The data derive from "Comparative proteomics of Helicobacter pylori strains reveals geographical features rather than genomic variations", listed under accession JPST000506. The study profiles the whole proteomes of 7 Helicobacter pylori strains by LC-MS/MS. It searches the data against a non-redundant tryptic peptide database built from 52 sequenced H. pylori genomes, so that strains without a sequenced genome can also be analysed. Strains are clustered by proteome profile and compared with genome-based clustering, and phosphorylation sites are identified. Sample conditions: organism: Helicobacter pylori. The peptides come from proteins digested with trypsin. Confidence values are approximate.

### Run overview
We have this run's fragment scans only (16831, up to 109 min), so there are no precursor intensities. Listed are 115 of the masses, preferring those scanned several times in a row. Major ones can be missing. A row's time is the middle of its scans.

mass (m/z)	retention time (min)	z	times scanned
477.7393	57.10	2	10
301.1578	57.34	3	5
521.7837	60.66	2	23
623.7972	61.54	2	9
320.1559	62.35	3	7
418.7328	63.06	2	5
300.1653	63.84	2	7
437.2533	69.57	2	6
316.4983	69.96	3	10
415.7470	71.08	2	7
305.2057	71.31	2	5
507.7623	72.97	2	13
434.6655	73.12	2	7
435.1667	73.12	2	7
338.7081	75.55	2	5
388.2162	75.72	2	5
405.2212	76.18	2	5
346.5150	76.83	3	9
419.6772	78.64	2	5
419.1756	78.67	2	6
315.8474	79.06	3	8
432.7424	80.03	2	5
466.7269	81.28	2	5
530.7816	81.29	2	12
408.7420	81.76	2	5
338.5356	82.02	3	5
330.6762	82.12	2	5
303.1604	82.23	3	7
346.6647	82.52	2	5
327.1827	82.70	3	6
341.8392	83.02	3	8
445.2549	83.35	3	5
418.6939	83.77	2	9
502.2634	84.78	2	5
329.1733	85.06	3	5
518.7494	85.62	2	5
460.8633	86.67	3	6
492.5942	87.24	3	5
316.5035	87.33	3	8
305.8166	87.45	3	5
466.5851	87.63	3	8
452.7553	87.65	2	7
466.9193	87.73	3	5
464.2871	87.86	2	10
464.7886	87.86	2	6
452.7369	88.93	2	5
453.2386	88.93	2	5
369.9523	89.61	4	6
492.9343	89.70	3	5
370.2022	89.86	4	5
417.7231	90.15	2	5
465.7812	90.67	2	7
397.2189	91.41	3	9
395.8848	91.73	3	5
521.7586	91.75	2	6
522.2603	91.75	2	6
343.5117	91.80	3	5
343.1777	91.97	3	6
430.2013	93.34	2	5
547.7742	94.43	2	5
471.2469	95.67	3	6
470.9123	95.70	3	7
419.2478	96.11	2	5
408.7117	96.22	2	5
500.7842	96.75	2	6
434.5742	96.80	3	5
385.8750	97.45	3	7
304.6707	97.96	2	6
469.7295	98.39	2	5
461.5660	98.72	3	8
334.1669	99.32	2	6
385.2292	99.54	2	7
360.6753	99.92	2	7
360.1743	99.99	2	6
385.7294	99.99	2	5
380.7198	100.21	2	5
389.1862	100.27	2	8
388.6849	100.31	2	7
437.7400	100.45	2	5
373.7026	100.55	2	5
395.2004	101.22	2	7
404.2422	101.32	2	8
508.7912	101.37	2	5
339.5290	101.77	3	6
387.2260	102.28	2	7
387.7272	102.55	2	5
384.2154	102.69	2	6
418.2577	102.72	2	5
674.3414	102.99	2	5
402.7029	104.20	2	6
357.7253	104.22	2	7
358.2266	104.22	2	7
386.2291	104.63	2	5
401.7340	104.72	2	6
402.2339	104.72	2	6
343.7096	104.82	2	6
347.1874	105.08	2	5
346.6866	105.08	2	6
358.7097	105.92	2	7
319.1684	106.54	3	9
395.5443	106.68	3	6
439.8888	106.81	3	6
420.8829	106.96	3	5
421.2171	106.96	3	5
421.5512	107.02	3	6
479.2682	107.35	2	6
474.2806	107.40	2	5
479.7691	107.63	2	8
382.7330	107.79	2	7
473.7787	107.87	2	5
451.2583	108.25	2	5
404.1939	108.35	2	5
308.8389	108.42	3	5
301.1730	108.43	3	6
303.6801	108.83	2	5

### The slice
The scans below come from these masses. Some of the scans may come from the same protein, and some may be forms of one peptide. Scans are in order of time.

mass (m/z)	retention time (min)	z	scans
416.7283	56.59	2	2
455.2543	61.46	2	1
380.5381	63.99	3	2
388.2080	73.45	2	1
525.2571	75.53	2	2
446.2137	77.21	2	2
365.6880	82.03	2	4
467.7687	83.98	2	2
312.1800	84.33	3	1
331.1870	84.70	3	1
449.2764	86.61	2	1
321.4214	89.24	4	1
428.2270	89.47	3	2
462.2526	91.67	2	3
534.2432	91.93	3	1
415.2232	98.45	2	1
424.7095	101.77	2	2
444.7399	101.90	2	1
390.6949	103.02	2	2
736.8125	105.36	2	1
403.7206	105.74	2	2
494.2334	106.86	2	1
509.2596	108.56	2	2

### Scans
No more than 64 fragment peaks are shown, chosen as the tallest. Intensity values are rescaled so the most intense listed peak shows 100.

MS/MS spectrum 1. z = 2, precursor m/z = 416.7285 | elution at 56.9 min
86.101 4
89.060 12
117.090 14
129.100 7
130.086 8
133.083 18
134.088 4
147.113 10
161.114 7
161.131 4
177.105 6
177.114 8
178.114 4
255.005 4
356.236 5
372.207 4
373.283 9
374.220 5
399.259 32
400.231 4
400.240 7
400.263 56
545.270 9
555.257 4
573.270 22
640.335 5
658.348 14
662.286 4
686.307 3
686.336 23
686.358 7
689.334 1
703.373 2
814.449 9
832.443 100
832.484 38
Assigned peaks: none
Candidate: unknown

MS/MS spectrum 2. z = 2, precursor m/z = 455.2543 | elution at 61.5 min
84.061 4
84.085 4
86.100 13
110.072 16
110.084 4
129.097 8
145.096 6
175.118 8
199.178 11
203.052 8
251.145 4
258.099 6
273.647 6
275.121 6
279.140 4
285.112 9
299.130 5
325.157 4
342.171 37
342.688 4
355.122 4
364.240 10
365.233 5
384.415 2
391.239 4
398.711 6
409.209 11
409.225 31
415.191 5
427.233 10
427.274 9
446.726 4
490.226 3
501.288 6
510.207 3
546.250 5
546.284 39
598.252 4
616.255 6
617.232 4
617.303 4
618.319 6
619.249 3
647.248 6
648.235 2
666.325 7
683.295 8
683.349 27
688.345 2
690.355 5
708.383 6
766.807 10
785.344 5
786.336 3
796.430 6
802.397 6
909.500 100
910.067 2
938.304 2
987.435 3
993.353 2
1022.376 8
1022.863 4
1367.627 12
Assigned peaks:
| m/z | ion |
|---|---|
| 175.118 | y1 +R |
| 409.225 | y3 +YA |
| 546.284 | y4 +H |
| 273.647 | y4^2+ |
| 683.349 | y5 +H |
| 342.171 | y5^2+ |
| 796.430 | y6 +I |
| 398.711 | y6^2+ |
| 364.240 | b3 +IIH |
| 501.288 | b4 +H |
| 251.145 | b4^2+ |
| 666.325 | y5-NH3 |
| 199.178 | a2 |
| 86.100 | immonium L/I |
| 110.072 | immonium H |
Candidate: IIHHYAR, very likely, 95%

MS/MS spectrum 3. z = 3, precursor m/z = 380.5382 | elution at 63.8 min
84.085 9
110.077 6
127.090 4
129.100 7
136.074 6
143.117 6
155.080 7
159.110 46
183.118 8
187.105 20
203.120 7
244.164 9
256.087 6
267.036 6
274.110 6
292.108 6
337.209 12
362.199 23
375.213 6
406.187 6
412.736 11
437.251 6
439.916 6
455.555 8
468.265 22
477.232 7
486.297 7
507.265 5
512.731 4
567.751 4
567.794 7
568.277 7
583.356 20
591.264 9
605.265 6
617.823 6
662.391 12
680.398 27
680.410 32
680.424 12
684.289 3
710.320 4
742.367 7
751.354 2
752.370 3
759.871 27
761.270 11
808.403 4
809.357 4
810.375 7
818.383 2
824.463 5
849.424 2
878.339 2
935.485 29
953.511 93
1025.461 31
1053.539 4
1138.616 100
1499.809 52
Assigned peaks:
| m/z | ion |
|---|---|
| 244.164 | y2 +PK |
| 486.297 | y4 +NK |
| 583.356 | y5 +P |
| 680.410 | y6 +P |
| 824.463 | y8 +GS |
| 412.736 | y8^2+ |
| 953.511 | y9 +E |
| 187.105 | b2 +SV |
| 375.213 | y7-H2O^2+ |
| 935.485 | y9-H2O |
| 159.110 | a2 |
| 437.251 | internal PPNK |
Candidate: SVEGSPPNKPK, near certain, 99%

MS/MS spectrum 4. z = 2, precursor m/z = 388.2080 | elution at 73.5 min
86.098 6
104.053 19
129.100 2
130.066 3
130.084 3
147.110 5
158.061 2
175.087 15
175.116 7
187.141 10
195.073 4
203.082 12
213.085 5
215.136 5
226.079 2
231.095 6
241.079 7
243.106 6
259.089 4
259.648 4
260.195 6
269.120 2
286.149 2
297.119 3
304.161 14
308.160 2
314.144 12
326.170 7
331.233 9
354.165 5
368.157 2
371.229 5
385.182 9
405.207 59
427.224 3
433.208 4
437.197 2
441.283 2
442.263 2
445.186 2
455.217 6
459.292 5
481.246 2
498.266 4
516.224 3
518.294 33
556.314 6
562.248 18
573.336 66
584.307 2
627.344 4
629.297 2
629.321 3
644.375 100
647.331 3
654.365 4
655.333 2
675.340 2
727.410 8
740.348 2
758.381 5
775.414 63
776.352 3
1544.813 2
Assigned peaks:
| m/z | ion |
|---|---|
| 260.195 | y2 +LK |
| 331.233 | y3 +A |
| 459.292 | y4 +Q |
| 573.336 | y5 +N |
| 644.375 | y6 +A |
| 203.082 | b2 +MA |
| 445.186 | b4 +NQ |
| 516.224 | b5 +A |
| 130.084 | y1-NH3 |
| 441.283 | y4-H2O |
| 442.263 | y4-NH3 |
| 556.314 | y5-NH3 |
| 627.344 | y6-NH3 |
| 175.087 | a2 |
| 775.414 | parent |
| 314.144 | internal ANQ |
| 385.182 | internal ANQA |
| 86.098 | immonium L/I |
| 104.053 | immonium M |
Candidate: MANQALK, near certain, 99%

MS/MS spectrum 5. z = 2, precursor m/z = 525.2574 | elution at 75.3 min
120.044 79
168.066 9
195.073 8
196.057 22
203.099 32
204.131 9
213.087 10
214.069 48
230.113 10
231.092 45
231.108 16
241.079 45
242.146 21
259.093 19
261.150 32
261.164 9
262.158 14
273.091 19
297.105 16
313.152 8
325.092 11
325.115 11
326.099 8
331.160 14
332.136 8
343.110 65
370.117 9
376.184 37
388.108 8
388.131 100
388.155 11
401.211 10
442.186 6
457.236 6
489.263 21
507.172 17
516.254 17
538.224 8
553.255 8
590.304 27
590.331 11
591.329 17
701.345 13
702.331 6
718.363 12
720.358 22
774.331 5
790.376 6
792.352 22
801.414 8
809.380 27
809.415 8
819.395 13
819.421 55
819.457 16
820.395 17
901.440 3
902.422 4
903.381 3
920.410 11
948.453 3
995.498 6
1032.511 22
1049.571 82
Assigned peaks:
| m/z | ion |
|---|---|
| 204.131 | y1 +K(cam) |
| 261.150 | y2 +G |
| 376.184 | y3 +D |
| 489.263 | y4 +I |
| 590.304 | y5 +T |
| 718.363 | y6 +Q |
| 819.421 | y7 +T |
| 948.453 | y8 +E |
| 231.092 | b2 +TE |
| 332.136 | b3 +T |
| 701.345 | y6-NH3 |
| 801.414 | y7-H2O |
| 401.211 | y7-H2O^2+ |
| 213.087 | b2-H2O |
| 442.186 | b4-H2O |
| 203.099 | a2 |
| 516.254 | parent-H2O^2+ |
| 331.160 | internal TQT |
Candidate: TETQTIDGK(cam), likely, 65%; or TETQTID(cam)GK, long shot, 10%

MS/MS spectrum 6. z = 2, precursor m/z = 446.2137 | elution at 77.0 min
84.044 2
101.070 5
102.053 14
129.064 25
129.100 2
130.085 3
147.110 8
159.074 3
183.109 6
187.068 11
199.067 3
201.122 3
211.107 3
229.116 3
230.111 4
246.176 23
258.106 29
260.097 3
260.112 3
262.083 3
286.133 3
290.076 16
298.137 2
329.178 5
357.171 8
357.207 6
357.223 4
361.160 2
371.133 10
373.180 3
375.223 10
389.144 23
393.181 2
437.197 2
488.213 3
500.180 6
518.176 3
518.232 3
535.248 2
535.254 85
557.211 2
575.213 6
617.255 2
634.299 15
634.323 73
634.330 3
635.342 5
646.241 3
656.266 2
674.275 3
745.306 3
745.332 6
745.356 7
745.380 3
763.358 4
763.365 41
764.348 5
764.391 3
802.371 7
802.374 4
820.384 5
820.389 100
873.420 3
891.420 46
Assigned peaks:
| m/z | ion |
|---|---|
| 147.110 | y1 +K |
| 246.176 | y2 +V |
| 375.223 | y3 +E |
| 535.254 | y4 +C(cam) |
| 634.323 | y5 +V |
| 763.365 | y6 +E |
| 820.389 | y7 +G |
| 129.064 | b2 +AG |
| 258.106 | b3 +E |
| 357.171 | b4 +V |
| 646.241 | b6 +C(cam)E |
| 745.306 | b7 +V |
| 129.100 | y1-H2O |
| 130.085 | y1-NH3 |
| 357.207 | y3-H2O |
| 518.232 | y4-NH3 |
| 745.356 | y6-H2O |
| 373.180 | y6-H2O^2+ |
| 802.374 | y7-H2O |
| 101.070 | a2 |
| 230.111 | a3 |
| 329.178 | a4 |
| 891.420 | parent |
| 159.074 | internal GE-CO |
| 187.068 | internal GE |
| 201.122 | internal EV-CO |
| 211.107 | internal EV-H2O |
| 229.116 | internal EV |
| 262.083 | internal C(cam)E-CO |
| 290.076 | internal C(cam)E |
| 371.133 | internal EVC(cam)-H2O |
| 389.144 | internal EVC(cam) |
| 488.213 | internal VC(cam)EV |
| 84.044 | immonium E-H2O |
| 102.053 | immonium E |
Candidate: AGEVC(cam)EVK, near certain, 99%

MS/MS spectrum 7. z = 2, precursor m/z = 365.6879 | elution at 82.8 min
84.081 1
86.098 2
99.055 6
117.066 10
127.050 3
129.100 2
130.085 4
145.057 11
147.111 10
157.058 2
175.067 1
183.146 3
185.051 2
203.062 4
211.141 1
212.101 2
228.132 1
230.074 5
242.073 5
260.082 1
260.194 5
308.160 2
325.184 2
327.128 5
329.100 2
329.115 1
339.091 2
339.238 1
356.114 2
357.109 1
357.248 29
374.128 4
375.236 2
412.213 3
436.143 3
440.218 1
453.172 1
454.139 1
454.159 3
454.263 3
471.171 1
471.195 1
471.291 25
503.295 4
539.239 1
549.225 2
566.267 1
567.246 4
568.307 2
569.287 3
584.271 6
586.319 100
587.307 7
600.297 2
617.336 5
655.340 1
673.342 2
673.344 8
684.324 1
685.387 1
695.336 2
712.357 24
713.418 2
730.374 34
Assigned peaks:
| m/z | ion |
|---|---|
| 147.111 | y1 +K |
| 260.194 | y2 +L |
| 357.248 | y3 +P |
| 471.291 | y4 +N |
| 586.319 | y5 +D |
| 673.344 | y6 +S |
| 145.057 | b2 +GS |
| 260.082 | b3 +D |
| 374.128 | b4 +N |
| 584.271 | b6 +PL |
| 129.100 | y1-H2O |
| 130.085 | y1-NH3 |
| 339.238 | y3-H2O |
| 454.263 | y4-NH3 |
| 568.307 | y5-H2O |
| 569.287 | y5-NH3 |
| 655.340 | y6-H2O |
| 127.050 | b2-H2O |
| 242.073 | b3-H2O |
| 356.114 | b4-H2O |
| 357.109 | b4-NH3 |
| 453.172 | b5-H2O |
| 454.159 | b5-NH3 |
| 566.267 | b6-H2O |
| 567.246 | b6-NH3 |
| 117.066 | a2 |
| 730.374 | parent |
| 211.141 | internal PL |
| 212.101 | internal NP |
| 230.074 | internal DN |
| 325.184 | internal NPL |
| 327.128 | internal DNP |
| 84.081 | immonium K-NH3 |
| 86.098 | immonium L/I |
Candidate: GSDNPLK, near certain, 99%

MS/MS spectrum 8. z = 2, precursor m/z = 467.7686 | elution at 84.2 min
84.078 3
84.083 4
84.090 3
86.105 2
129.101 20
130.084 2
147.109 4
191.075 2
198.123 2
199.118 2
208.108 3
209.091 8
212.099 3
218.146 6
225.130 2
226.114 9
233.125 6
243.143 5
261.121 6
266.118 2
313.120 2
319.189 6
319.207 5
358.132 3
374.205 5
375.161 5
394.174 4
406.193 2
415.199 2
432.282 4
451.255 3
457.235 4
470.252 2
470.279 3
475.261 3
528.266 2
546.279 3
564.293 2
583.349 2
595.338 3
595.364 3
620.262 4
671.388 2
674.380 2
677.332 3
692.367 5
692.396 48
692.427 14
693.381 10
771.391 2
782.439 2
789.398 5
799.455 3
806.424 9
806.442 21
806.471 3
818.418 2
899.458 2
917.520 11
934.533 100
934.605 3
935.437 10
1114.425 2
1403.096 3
Assigned peaks:
| m/z | ion |
|---|---|
| 147.109 | y1 +K |
| 218.146 | y2 +A |
| 432.282 | y4 +IT |
| 595.338 | y5 +Y |
| 692.396 | y6 +P |
| 806.442 | y7 +N |
| 243.143 | b2 +KN |
| 129.101 | y1-H2O |
| 130.084 | y1-NH3 |
| 674.380 | y6-H2O |
| 789.398 | y7-NH3 |
| 225.130 | b2-H2O |
| 226.114 | b2-NH3 |
| 771.391 | b7-NH3 |
| 934.533 | parent |
| 374.205 | internal PYI |
| 375.161 | internal NPY |
Candidate: KNPYITAK, near certain, 99%

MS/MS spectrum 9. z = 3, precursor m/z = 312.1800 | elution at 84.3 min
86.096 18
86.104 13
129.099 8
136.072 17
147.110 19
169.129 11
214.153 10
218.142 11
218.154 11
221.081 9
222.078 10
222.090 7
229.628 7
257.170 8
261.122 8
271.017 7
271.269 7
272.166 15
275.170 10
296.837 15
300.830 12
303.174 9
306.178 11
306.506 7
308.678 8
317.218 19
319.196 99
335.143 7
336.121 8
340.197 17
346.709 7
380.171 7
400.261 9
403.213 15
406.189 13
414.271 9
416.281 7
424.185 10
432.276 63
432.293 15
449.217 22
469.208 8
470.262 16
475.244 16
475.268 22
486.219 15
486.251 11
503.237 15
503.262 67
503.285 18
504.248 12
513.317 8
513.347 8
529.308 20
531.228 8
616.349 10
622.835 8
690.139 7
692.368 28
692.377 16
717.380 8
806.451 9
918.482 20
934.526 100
The same neutral mass as scan 8, at another charge and at about the same time. Shared peaks include scan 8's y1, y4 and y7.
Assigned peaks:
| m/z | ion |
|---|---|
| 147.110 | y1 +K |
| 218.154 | y2 +A |
| 319.196 | y3 +T |
| 432.276 | y4 +I |
| 346.709 | y6^2+ +PY |
| 806.451 | y7 +N |
| 340.197 | b3 +KNP |
| 503.262 | b4 +Y |
| 616.349 | b5 +I |
| 308.678 | b5^2+ |
| 717.380 | b6 +T |
| 414.271 | y4-H2O |
| 475.268 | a4 |
| 306.178 | parent-H2O^3+ |
| 306.506 | parent-NH3^3+ |
| 86.096 | immonium L/I |
Candidate: KNPYITAK, near certain, 99%

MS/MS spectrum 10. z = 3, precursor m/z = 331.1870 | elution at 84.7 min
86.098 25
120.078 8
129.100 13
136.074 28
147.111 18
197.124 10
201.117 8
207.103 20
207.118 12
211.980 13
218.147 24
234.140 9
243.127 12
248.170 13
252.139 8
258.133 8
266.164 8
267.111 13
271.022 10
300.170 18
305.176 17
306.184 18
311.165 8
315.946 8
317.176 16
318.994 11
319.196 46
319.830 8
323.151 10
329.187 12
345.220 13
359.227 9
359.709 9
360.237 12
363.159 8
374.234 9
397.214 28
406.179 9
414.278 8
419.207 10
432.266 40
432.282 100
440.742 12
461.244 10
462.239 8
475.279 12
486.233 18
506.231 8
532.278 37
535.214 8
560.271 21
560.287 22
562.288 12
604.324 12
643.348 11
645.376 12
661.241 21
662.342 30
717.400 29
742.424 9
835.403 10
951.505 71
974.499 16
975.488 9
Assigned peaks:
| m/z | ion |
|---|---|
| 147.111 | y1 +K |
| 218.147 | y2 +A |
| 319.196 | y3 +T |
| 432.282 | y4 +I |
| 300.170 | b2 +(cam)-KN |
| 397.214 | b3 +P |
| 560.287 | b4 +Y |
| 414.278 | y4-H2O |
| 86.098 | immonium L/I |
| 136.074 | immonium Y |
Candidate: (cam)-KNPYITAK, long shot, 35%; or K(cam)NPYITAK, long shot, 15%

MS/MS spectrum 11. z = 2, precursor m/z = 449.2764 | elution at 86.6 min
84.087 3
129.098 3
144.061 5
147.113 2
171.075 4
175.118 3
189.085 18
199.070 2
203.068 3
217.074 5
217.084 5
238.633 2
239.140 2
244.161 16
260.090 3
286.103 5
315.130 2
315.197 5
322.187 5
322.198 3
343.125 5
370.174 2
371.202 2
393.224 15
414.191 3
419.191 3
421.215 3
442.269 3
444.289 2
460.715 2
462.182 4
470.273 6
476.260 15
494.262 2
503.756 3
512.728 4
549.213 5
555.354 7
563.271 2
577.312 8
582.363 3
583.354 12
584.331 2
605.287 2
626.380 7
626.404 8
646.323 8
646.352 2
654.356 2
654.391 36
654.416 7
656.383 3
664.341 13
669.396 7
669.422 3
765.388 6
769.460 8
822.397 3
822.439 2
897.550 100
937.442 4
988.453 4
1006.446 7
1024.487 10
Assigned peaks:
| m/z | ion |
|---|---|
| 147.113 | y1 +K |
| 244.161 | y2 +P |
| 315.197 | y3 +A |
| 371.202 | b3 +VRD |
| 470.273 | b4 +V |
| 583.354 | b5 +I |
| 654.391 | b6 +A |
| 897.550 | parent |
Candidate: VRDVIAPK, near certain, 98%

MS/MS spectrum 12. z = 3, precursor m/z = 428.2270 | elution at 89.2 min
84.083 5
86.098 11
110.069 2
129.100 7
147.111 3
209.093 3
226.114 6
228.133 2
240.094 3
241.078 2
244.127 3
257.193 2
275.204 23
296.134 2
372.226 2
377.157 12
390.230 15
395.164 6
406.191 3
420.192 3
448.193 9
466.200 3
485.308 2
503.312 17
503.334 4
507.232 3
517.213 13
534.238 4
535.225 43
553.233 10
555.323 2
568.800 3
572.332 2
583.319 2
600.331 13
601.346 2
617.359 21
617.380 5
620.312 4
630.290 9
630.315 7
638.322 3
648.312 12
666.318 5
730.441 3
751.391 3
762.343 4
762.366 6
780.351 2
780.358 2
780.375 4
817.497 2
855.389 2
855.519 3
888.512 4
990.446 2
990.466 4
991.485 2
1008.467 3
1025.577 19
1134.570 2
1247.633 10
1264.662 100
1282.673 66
Assigned peaks:
| m/z | ion |
|---|---|
| 147.111 | y1 +K |
| 275.204 | y2 +K |
| 390.230 | y3 +D |
| 503.312 | y4 +L |
| 617.359 | y5 +N |
| 730.441 | y6 +L |
| 888.512 | y8 +AS |
| 1025.577 | y9 +H |
| 395.164 | b3 +EQH |
| 466.200 | b4 +A |
| 553.233 | b5 +S |
| 666.318 | b6 +L |
| 780.358 | b7 +N |
| 1008.467 | b9 +LD |
| 129.100 | y1-H2O |
| 257.193 | y2-H2O |
| 372.226 | y3-H2O |
| 485.308 | y4-H2O |
| 600.331 | y5-NH3 |
| 568.800 | y10-NH3^2+ |
| 240.094 | b2-H2O |
| 241.078 | b2-NH3 |
| 377.157 | b3-H2O |
| 448.193 | b4-H2O |
| 535.225 | b5-H2O |
| 648.312 | b6-H2O |
| 762.343 | b7-H2O |
| 990.466 | b9-H2O |
| 638.322 | a6 |
| 1282.673 | parent |
| 228.133 | internal LN |
| 244.127 | internal DK |
| 296.134 | internal HAS |
| 86.098 | immonium L/I |
| 110.069 | immonium H |
Candidate: EQHASLNLDKK, near certain, 99%

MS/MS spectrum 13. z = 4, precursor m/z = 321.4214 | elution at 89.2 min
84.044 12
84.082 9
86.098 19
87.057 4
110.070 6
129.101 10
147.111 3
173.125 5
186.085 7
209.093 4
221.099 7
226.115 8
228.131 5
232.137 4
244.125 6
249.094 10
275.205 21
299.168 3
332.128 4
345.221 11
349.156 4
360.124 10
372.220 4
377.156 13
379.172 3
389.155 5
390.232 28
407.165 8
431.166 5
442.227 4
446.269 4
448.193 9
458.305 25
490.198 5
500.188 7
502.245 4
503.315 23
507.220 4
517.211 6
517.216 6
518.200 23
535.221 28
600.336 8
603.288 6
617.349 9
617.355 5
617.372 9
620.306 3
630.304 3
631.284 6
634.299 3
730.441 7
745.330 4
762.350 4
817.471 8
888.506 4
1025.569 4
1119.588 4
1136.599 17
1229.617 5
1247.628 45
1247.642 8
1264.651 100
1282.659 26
The same neutral mass as scan 12, in a different charge state and at about the same time. Shared peaks include that scan's y1, y2, y3, y4, y5, y6, y8 and y9.
Assigned peaks:
| m/z | ion |
|---|---|
| 147.111 | y1 +K |
| 275.205 | y2 +K |
| 390.232 | y3 +D |
| 503.315 | y4 +L |
| 617.355 | y5 +N |
| 730.441 | y6 +L |
| 817.471 | y7 +S |
| 888.506 | y8 +A |
| 1025.569 | y9 +H |
| 129.101 | y1-H2O |
| 372.220 | y3-H2O |
| 600.336 | y5-NH3 |
| 1136.599 | y10-NH3 |
| 377.156 | b3-H2O |
| 448.193 | b4-H2O |
| 535.221 | b5-H2O |
| 762.350 | b7-H2O |
| 1282.659 | parent |
| 84.044 | immonium E-H2O |
| 86.098 | immonium L/I |
| 110.070 | immonium H |
Candidate: EQHASLNLDKK, near certain, 99%

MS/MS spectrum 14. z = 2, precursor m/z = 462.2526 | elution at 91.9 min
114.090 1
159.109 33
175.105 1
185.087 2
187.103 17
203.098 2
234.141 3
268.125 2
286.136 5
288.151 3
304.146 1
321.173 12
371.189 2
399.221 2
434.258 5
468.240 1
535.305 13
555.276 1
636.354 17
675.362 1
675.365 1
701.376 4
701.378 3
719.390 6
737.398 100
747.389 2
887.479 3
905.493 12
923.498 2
Assigned peaks:
| m/z | ion |
|---|---|
| 234.141 | y2 +SK |
| 321.173 | y3 +S |
| 434.258 | y4 +I |
| 535.305 | y5 +T |
| 636.354 | y6 +T |
| 737.398 | y7 +T |
| 187.103 | b2 +SV |
| 288.151 | b3 +T |
| 304.146 | y3-NH3 |
| 719.390 | y7-H2O |
| 371.189 | b4-H2O |
| 159.109 | a2 |
| 923.498 | parent |
Candidate: SVTTTISSK, near certain, 99%

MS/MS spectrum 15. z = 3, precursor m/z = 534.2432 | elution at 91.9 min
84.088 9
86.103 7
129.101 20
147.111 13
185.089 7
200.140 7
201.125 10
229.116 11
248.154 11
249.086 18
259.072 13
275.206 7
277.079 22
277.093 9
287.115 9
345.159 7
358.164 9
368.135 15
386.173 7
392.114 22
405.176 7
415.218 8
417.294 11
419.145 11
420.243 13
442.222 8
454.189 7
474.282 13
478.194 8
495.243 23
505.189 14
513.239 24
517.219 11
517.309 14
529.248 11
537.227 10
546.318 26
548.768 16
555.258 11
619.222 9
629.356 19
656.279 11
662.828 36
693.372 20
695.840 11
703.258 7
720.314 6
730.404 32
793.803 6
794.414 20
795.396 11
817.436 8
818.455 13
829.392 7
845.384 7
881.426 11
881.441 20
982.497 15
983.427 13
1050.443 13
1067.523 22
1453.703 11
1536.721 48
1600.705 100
Assigned peaks:
| m/z | ion |
|---|---|
| 147.111 | y1 +K |
| 275.206 | y2 +K |
| 546.318 | y5 +EAA |
| 693.372 | y6 +M(ox) |
| 794.414 | y7 +T |
| 881.441 | y8 +S |
| 982.497 | y9 +T |
| 548.768 | y10^2+ +N |
| 662.828 | y12^2+ +DL |
| 442.222 | y12^3+ |
| 1453.703 | y13 +E |
| 392.114 | b3 +M(ox)ED |
| 505.189 | b4 +L |
| 129.101 | y1-H2O |
| 259.072 | b2-H2O |
| 703.258 | b6-NH3 |
| 249.086 | a2 |
| 358.164 | internal EDL |
Candidate: M(ox)EDLNTSTM(ox)EAAKK, near certain, 99%

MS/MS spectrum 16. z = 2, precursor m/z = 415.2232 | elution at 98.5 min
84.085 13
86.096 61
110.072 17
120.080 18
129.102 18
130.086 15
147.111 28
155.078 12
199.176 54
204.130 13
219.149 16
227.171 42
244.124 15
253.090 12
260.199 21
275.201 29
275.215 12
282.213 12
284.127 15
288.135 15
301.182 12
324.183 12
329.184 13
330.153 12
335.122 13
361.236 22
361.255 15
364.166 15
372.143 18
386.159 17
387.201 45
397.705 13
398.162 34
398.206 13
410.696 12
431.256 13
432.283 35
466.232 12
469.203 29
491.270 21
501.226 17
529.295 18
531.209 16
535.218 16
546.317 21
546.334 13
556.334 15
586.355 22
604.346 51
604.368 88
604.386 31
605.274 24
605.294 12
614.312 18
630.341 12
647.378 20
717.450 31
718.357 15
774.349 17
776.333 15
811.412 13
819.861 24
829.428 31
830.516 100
Assigned peaks:
| m/z | ion |
|---|---|
| 147.111 | y1 +K |
| 260.199 | y2 +I |
| 432.283 | y4 +AT |
| 546.317 | y5 +N |
| 647.378 | y6 +T |
| 324.183 | y6^2+ |
| 284.127 | b3 +(pyro)-QAT |
| 398.162 | b4 +N |
| 469.203 | b5 +A |
| 129.102 | y1-H2O |
| 130.086 | y1-NH3 |
| 529.295 | y5-NH3 |
| 630.341 | y6-NH3 |
| 86.096 | immonium L/I |
Candidate: (pyro)-QATNATIK, near certain, 99%

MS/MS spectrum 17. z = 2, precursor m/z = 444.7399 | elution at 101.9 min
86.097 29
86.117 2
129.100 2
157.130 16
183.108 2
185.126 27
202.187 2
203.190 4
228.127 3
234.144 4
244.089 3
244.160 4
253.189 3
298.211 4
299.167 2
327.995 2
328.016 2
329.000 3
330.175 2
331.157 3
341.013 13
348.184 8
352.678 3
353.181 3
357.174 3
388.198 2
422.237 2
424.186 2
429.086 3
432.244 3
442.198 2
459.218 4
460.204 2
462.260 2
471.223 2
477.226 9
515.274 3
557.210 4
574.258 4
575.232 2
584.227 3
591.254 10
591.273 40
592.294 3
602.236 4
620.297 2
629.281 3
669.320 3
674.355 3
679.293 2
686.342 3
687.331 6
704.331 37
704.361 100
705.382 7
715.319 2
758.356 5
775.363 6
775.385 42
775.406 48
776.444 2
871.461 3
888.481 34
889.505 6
Assigned peaks:
| m/z | ion |
|---|---|
| 234.144 | y2 +SK |
| 348.184 | y3 +N |
| 477.226 | y4 +E |
| 591.273 | y5 +N |
| 704.361 | y6 +L |
| 352.678 | y6^2+ |
| 775.385 | y7 +A |
| 388.198 | y7^2+ |
| 185.126 | b2 +LA |
| 298.211 | b3 +L |
| 129.100 | y1-H2O |
| 330.175 | y3-H2O |
| 331.157 | y3-NH3 |
| 459.218 | y4-H2O |
| 460.204 | y4-NH3 |
| 686.342 | y6-H2O |
| 687.331 | y6-NH3 |
| 758.356 | y7-NH3 |
| 157.130 | a2 |
| 244.089 | internal NE |
| 299.167 | internal ALN |
| 357.174 | internal LNE |
| 86.097 | immonium L/I |
Candidate: LALNENSK, near certain, 99%

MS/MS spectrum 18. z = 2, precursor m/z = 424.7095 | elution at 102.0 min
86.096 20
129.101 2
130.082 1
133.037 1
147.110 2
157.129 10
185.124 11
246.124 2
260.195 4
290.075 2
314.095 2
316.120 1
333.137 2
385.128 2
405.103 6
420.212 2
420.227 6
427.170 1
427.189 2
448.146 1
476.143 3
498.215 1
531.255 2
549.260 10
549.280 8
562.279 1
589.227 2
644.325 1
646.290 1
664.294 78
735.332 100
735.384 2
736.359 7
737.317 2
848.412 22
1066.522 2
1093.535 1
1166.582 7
Assigned peaks:
| m/z | ion |
|---|---|
| 147.110 | y1 +K |
| 260.195 | y2 +L |
| 420.227 | y3 +C(cam) |
| 664.294 | y5 +DE |
| 735.332 | y6 +A |
| 589.227 | b5 |
| 129.101 | y1-H2O |
| 531.255 | y4-H2O |
| 646.290 | y5-H2O |
| 848.412 | parent |
| 405.103 | internal DEC(cam) |
| 476.143 | internal ADEC(cam) |
| 86.096 | immonium L/I |
Candidate: IADEC(cam)LK, near certain, 99%

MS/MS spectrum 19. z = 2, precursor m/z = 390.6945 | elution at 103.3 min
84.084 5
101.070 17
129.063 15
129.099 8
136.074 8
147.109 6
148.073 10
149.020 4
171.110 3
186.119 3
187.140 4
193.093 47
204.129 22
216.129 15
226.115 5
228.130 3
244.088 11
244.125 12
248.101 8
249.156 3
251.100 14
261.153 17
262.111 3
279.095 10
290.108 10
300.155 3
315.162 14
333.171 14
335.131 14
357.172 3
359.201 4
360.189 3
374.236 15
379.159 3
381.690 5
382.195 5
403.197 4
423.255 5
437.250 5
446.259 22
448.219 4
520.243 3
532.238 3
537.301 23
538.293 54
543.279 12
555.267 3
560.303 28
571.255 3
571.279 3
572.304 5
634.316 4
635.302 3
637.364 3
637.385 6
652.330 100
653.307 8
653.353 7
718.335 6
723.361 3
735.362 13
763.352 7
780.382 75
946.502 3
Assigned peaks:
| m/z | ion |
|---|---|
| 147.109 | y1 +K |
| 261.153 | y2 +N |
| 374.236 | y3 +L |
| 537.301 | y4 +Y |
| 652.330 | y5 +D |
| 723.361 | y6 +A |
| 129.063 | b2 +GA |
| 244.088 | b3 +D |
| 520.243 | b5 +YL |
| 244.125 | y2-NH3 |
| 634.316 | y5-H2O |
| 635.302 | y5-NH3 |
| 101.070 | a2 |
| 381.690 | parent-H2O^2+ |
| 780.382 | parent |
| 136.074 | immonium Y |
Candidate: GADYLNK, near certain, 99%

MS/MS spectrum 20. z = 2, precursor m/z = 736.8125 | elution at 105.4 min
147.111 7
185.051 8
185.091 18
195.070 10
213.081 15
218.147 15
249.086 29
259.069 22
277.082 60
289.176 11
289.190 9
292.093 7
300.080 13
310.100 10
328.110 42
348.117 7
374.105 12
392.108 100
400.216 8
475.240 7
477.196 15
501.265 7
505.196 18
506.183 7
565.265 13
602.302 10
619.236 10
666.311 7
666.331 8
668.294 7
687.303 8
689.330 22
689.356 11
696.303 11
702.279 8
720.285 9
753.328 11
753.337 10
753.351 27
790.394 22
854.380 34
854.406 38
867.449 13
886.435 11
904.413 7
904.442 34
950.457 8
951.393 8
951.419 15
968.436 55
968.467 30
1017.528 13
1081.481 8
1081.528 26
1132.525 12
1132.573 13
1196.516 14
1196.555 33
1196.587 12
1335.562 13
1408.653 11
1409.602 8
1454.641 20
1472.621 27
Compared with scan 15, the neutral mass is about 128.10 Da lighter. Shared peaks include that scan's b3, b4 and y1. Moved by the same mass: that scan's y6 to 565.265 (y5 here), y7 to 666.311 (y6 here), y8 to 753.351 (y7 here), y9 to 854.380 (y8 here).
Assigned peaks:
| m/z | ion |
|---|---|
| 147.111 | y1 +K |
| 218.147 | y2 +A |
| 289.190 | y3 +A |
| 565.265 | y5 +M(ox)E |
| 666.311 | y6 +T |
| 753.351 | y7 +S |
| 854.380 | y8 +T |
| 968.436 | y9 +N |
| 1081.528 | y10 +L |
| 1196.555 | y11 +D |
| 277.082 | b2 +M(ox)E |
| 392.108 | b3 +D |
| 505.196 | b4 +L |
| 619.236 | b5 +N |
| 720.285 | b6 +T |
| 400.216 | y4-H2O |
| 501.265 | y5-CH4SO |
| 790.394 | y8-CH4SO |
| 951.419 | y9-NH3 |
| 374.105 | b3-H2O |
| 702.279 | b6-H2O |
| 249.086 | a2 |
| 1472.621 | parent |
Candidate: M(ox)EDLNTSTM(ox)EAAK, near certain, 99%

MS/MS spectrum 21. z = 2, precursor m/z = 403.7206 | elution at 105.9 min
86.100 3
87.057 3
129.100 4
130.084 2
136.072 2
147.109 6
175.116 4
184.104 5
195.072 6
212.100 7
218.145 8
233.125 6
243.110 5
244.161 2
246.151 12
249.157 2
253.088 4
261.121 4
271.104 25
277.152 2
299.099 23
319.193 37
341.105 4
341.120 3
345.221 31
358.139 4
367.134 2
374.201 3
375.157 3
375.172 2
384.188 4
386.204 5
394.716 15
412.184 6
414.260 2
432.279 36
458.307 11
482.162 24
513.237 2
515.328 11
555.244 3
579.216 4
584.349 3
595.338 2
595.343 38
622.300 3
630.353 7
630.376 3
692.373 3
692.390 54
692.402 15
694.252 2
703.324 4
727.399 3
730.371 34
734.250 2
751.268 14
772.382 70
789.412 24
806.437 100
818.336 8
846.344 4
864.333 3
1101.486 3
Relative to scan 9, the neutral mass is about 128.09 Da lighter. Shared peaks include that scan's y3 and y4. Moved by the same mass: scan 9's b3 to 212.100 (b2 here), b4 to 375.172 (b3 here).
Assigned peaks:
| m/z | ion |
|---|---|
| 218.145 | y2 +AK |
| 319.193 | y3 +T |
| 432.279 | y4 +I |
| 595.343 | y5 +Y |
| 692.402 | y6 +P |
| 212.100 | b2 +NP |
| 375.172 | b3 +Y |
| 129.100 | y1-H2O |
| 130.084 | y1-NH3 |
| 195.072 | b2-NH3 |
| 358.139 | b3-NH3 |
| 87.057 | a1 |
| 184.104 | a2 |
| 394.716 | parent-H2O^2+ |
| 806.437 | parent |
Candidate: NPYITAK, very likely, 95%

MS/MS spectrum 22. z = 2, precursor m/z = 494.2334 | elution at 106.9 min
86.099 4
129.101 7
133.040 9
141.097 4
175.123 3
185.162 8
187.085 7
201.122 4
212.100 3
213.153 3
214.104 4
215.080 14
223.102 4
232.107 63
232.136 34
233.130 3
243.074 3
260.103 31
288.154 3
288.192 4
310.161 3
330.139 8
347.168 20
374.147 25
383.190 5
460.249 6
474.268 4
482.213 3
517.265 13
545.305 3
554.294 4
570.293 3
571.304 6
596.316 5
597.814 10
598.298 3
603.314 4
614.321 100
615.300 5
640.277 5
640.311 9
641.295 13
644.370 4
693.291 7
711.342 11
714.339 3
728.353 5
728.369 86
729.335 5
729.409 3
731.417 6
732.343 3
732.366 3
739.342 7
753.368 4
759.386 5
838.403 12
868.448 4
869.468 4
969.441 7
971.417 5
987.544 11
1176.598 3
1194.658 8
Assigned peaks:
| m/z | ion |
|---|---|
| 232.136 | y2 +GR |
| 347.168 | y3 +N(deam) |
| 460.249 | y4 +I |
| 517.265 | y5 +G |
| 614.321 | y6 +P |
| 728.369 | y7 +N |
| 260.103 | b2 +C(cam)V |
| 374.147 | b3 +N |
| 641.295 | b6 +PGI |
| 330.139 | y3-NH3 |
| 711.342 | y7-NH3 |
| 133.040 | a1 |
| 232.107 | a2 |
| 212.100 | internal NP |
| 383.190 | internal PGIN(deam) |
| 86.099 | immonium L/I |
Candidate: C(cam)VNPGIN(deam)GR, near certain, 99%

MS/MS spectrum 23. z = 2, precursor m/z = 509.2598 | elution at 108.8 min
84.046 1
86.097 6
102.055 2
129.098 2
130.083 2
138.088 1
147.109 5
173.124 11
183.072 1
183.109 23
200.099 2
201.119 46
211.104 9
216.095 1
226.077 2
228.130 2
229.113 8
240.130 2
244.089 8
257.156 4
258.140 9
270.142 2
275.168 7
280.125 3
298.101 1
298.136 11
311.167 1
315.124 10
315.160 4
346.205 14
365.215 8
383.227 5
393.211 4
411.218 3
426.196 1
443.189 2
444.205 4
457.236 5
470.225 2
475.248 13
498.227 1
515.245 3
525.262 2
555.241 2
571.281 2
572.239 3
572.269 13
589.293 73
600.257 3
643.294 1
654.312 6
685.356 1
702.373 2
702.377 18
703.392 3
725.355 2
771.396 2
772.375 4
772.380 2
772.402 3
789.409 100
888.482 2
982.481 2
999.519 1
Assigned peaks:
| m/z | ion |
|---|---|
| 275.168 | y2 +QK |
| 346.205 | y3 +A |
| 475.248 | y4 +E |
| 589.293 | y5 +N |
| 702.377 | y6 +L |
| 789.409 | y7 +S |
| 888.482 | y8 +V |
| 258.140 | y2-NH3 |
| 457.236 | y4-H2O |
| 571.281 | y5-H2O |
| 572.269 | y5-NH3 |
| 685.356 | y6-NH3 |
| 771.396 | y7-H2O |
| 772.380 | y7-NH3 |
| 211.104 | b2-H2O |
| 298.136 | b3-H2O |
| 411.218 | b4-H2O |
| 525.262 | b5-H2O |
| 654.312 | b6-H2O |
| 725.355 | b7-H2O |
| 102.055 | a1 |
| 443.189 | internal NEAQ |
| 444.205 | internal SLNE |
| 84.046 | immonium E-H2O |
| 86.097 | immonium L/I |
Candidate: EVSLNEAQK, near certain, 99%

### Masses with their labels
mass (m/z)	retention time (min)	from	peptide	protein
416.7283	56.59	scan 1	unknown	-
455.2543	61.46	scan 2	IIHHYAR	mutS2
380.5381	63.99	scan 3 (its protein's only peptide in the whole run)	SVEGSPPNKPK	phosphoglycolate phosphatase (A0A2A6XV06) (rests on one peptide)
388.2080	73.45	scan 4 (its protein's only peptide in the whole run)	MANQALK	a variant or close relative of Beta-lactamase (A0A1A9HA53) (rests on one peptide)
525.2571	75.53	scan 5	TETQTIDGK(cam) (uncertain)	babB, if the peptide is right
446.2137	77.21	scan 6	AGEVC(cam)EVK	rplI
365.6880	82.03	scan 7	GSDNPLK	rplK
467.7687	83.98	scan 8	KNPYITAK	Outer membrane protein (A0AB37V0J1)
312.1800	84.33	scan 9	KNPYITAK	Outer membrane protein (A0AB37V0J1)
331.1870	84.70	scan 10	(cam)-KNPYITAK (only a guess)	Outer membrane protein (A0AB37V0J1), if the peptide is right
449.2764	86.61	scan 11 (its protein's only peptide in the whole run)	VRDVIAPK	mqnC (rests on one peptide)
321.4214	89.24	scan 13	EQHASLNLDKK	a variant or close relative of rplI
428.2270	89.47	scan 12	EQHASLNLDKK	a variant or close relative of rplI
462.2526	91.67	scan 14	SVTTTISSK	a variant or close relative of babB
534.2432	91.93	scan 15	M(ox)EDLNTSTM(ox)EAAKK	rplK
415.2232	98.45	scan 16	(pyro)-QATNATIK	Outer membrane protein (A0AB37V0J1)
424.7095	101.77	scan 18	IADEC(cam)LK	leuS
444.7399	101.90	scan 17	LALNENSK	selA
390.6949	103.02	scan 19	GADYLNK	hldE
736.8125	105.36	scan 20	M(ox)EDLNTSTM(ox)EAAK	rplK
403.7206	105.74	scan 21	NPYITAK	Outer membrane protein (A0AB37V0J1)
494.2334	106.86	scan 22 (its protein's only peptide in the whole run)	C(cam)VNPGIN(deam)GR	Outer membrane protein (A0AAE7AR21) (rests on one peptide)
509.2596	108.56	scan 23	EVSLNEAQK	leuS

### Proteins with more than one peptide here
- Scans 6, 12 and 13: 2 peptides of Large ribosomal subunit protein bL9 (rplI, A0ABD7CBI0) or of its close relatives.
- Scans 7, 15 and 20: 3 peptides of Large ribosomal subunit protein uL11 (rplK, P66052). These scans cover residues 88-94 and 113-126 of its 141 residues.
- Scans 8, 9, 16 and 21: 3 peptides of Outer membrane protein (EC547_01180, A0AB37V0J1). These scans cover residues 49-56 and 215-222 of its 242 residues. Scan 10 may belong here too.
- Scans 18 and 23: 2 peptides of Leucine--tRNA ligase (leuS, P56457). These scans cover residues 233-239 and 644-652 of its 806 residues.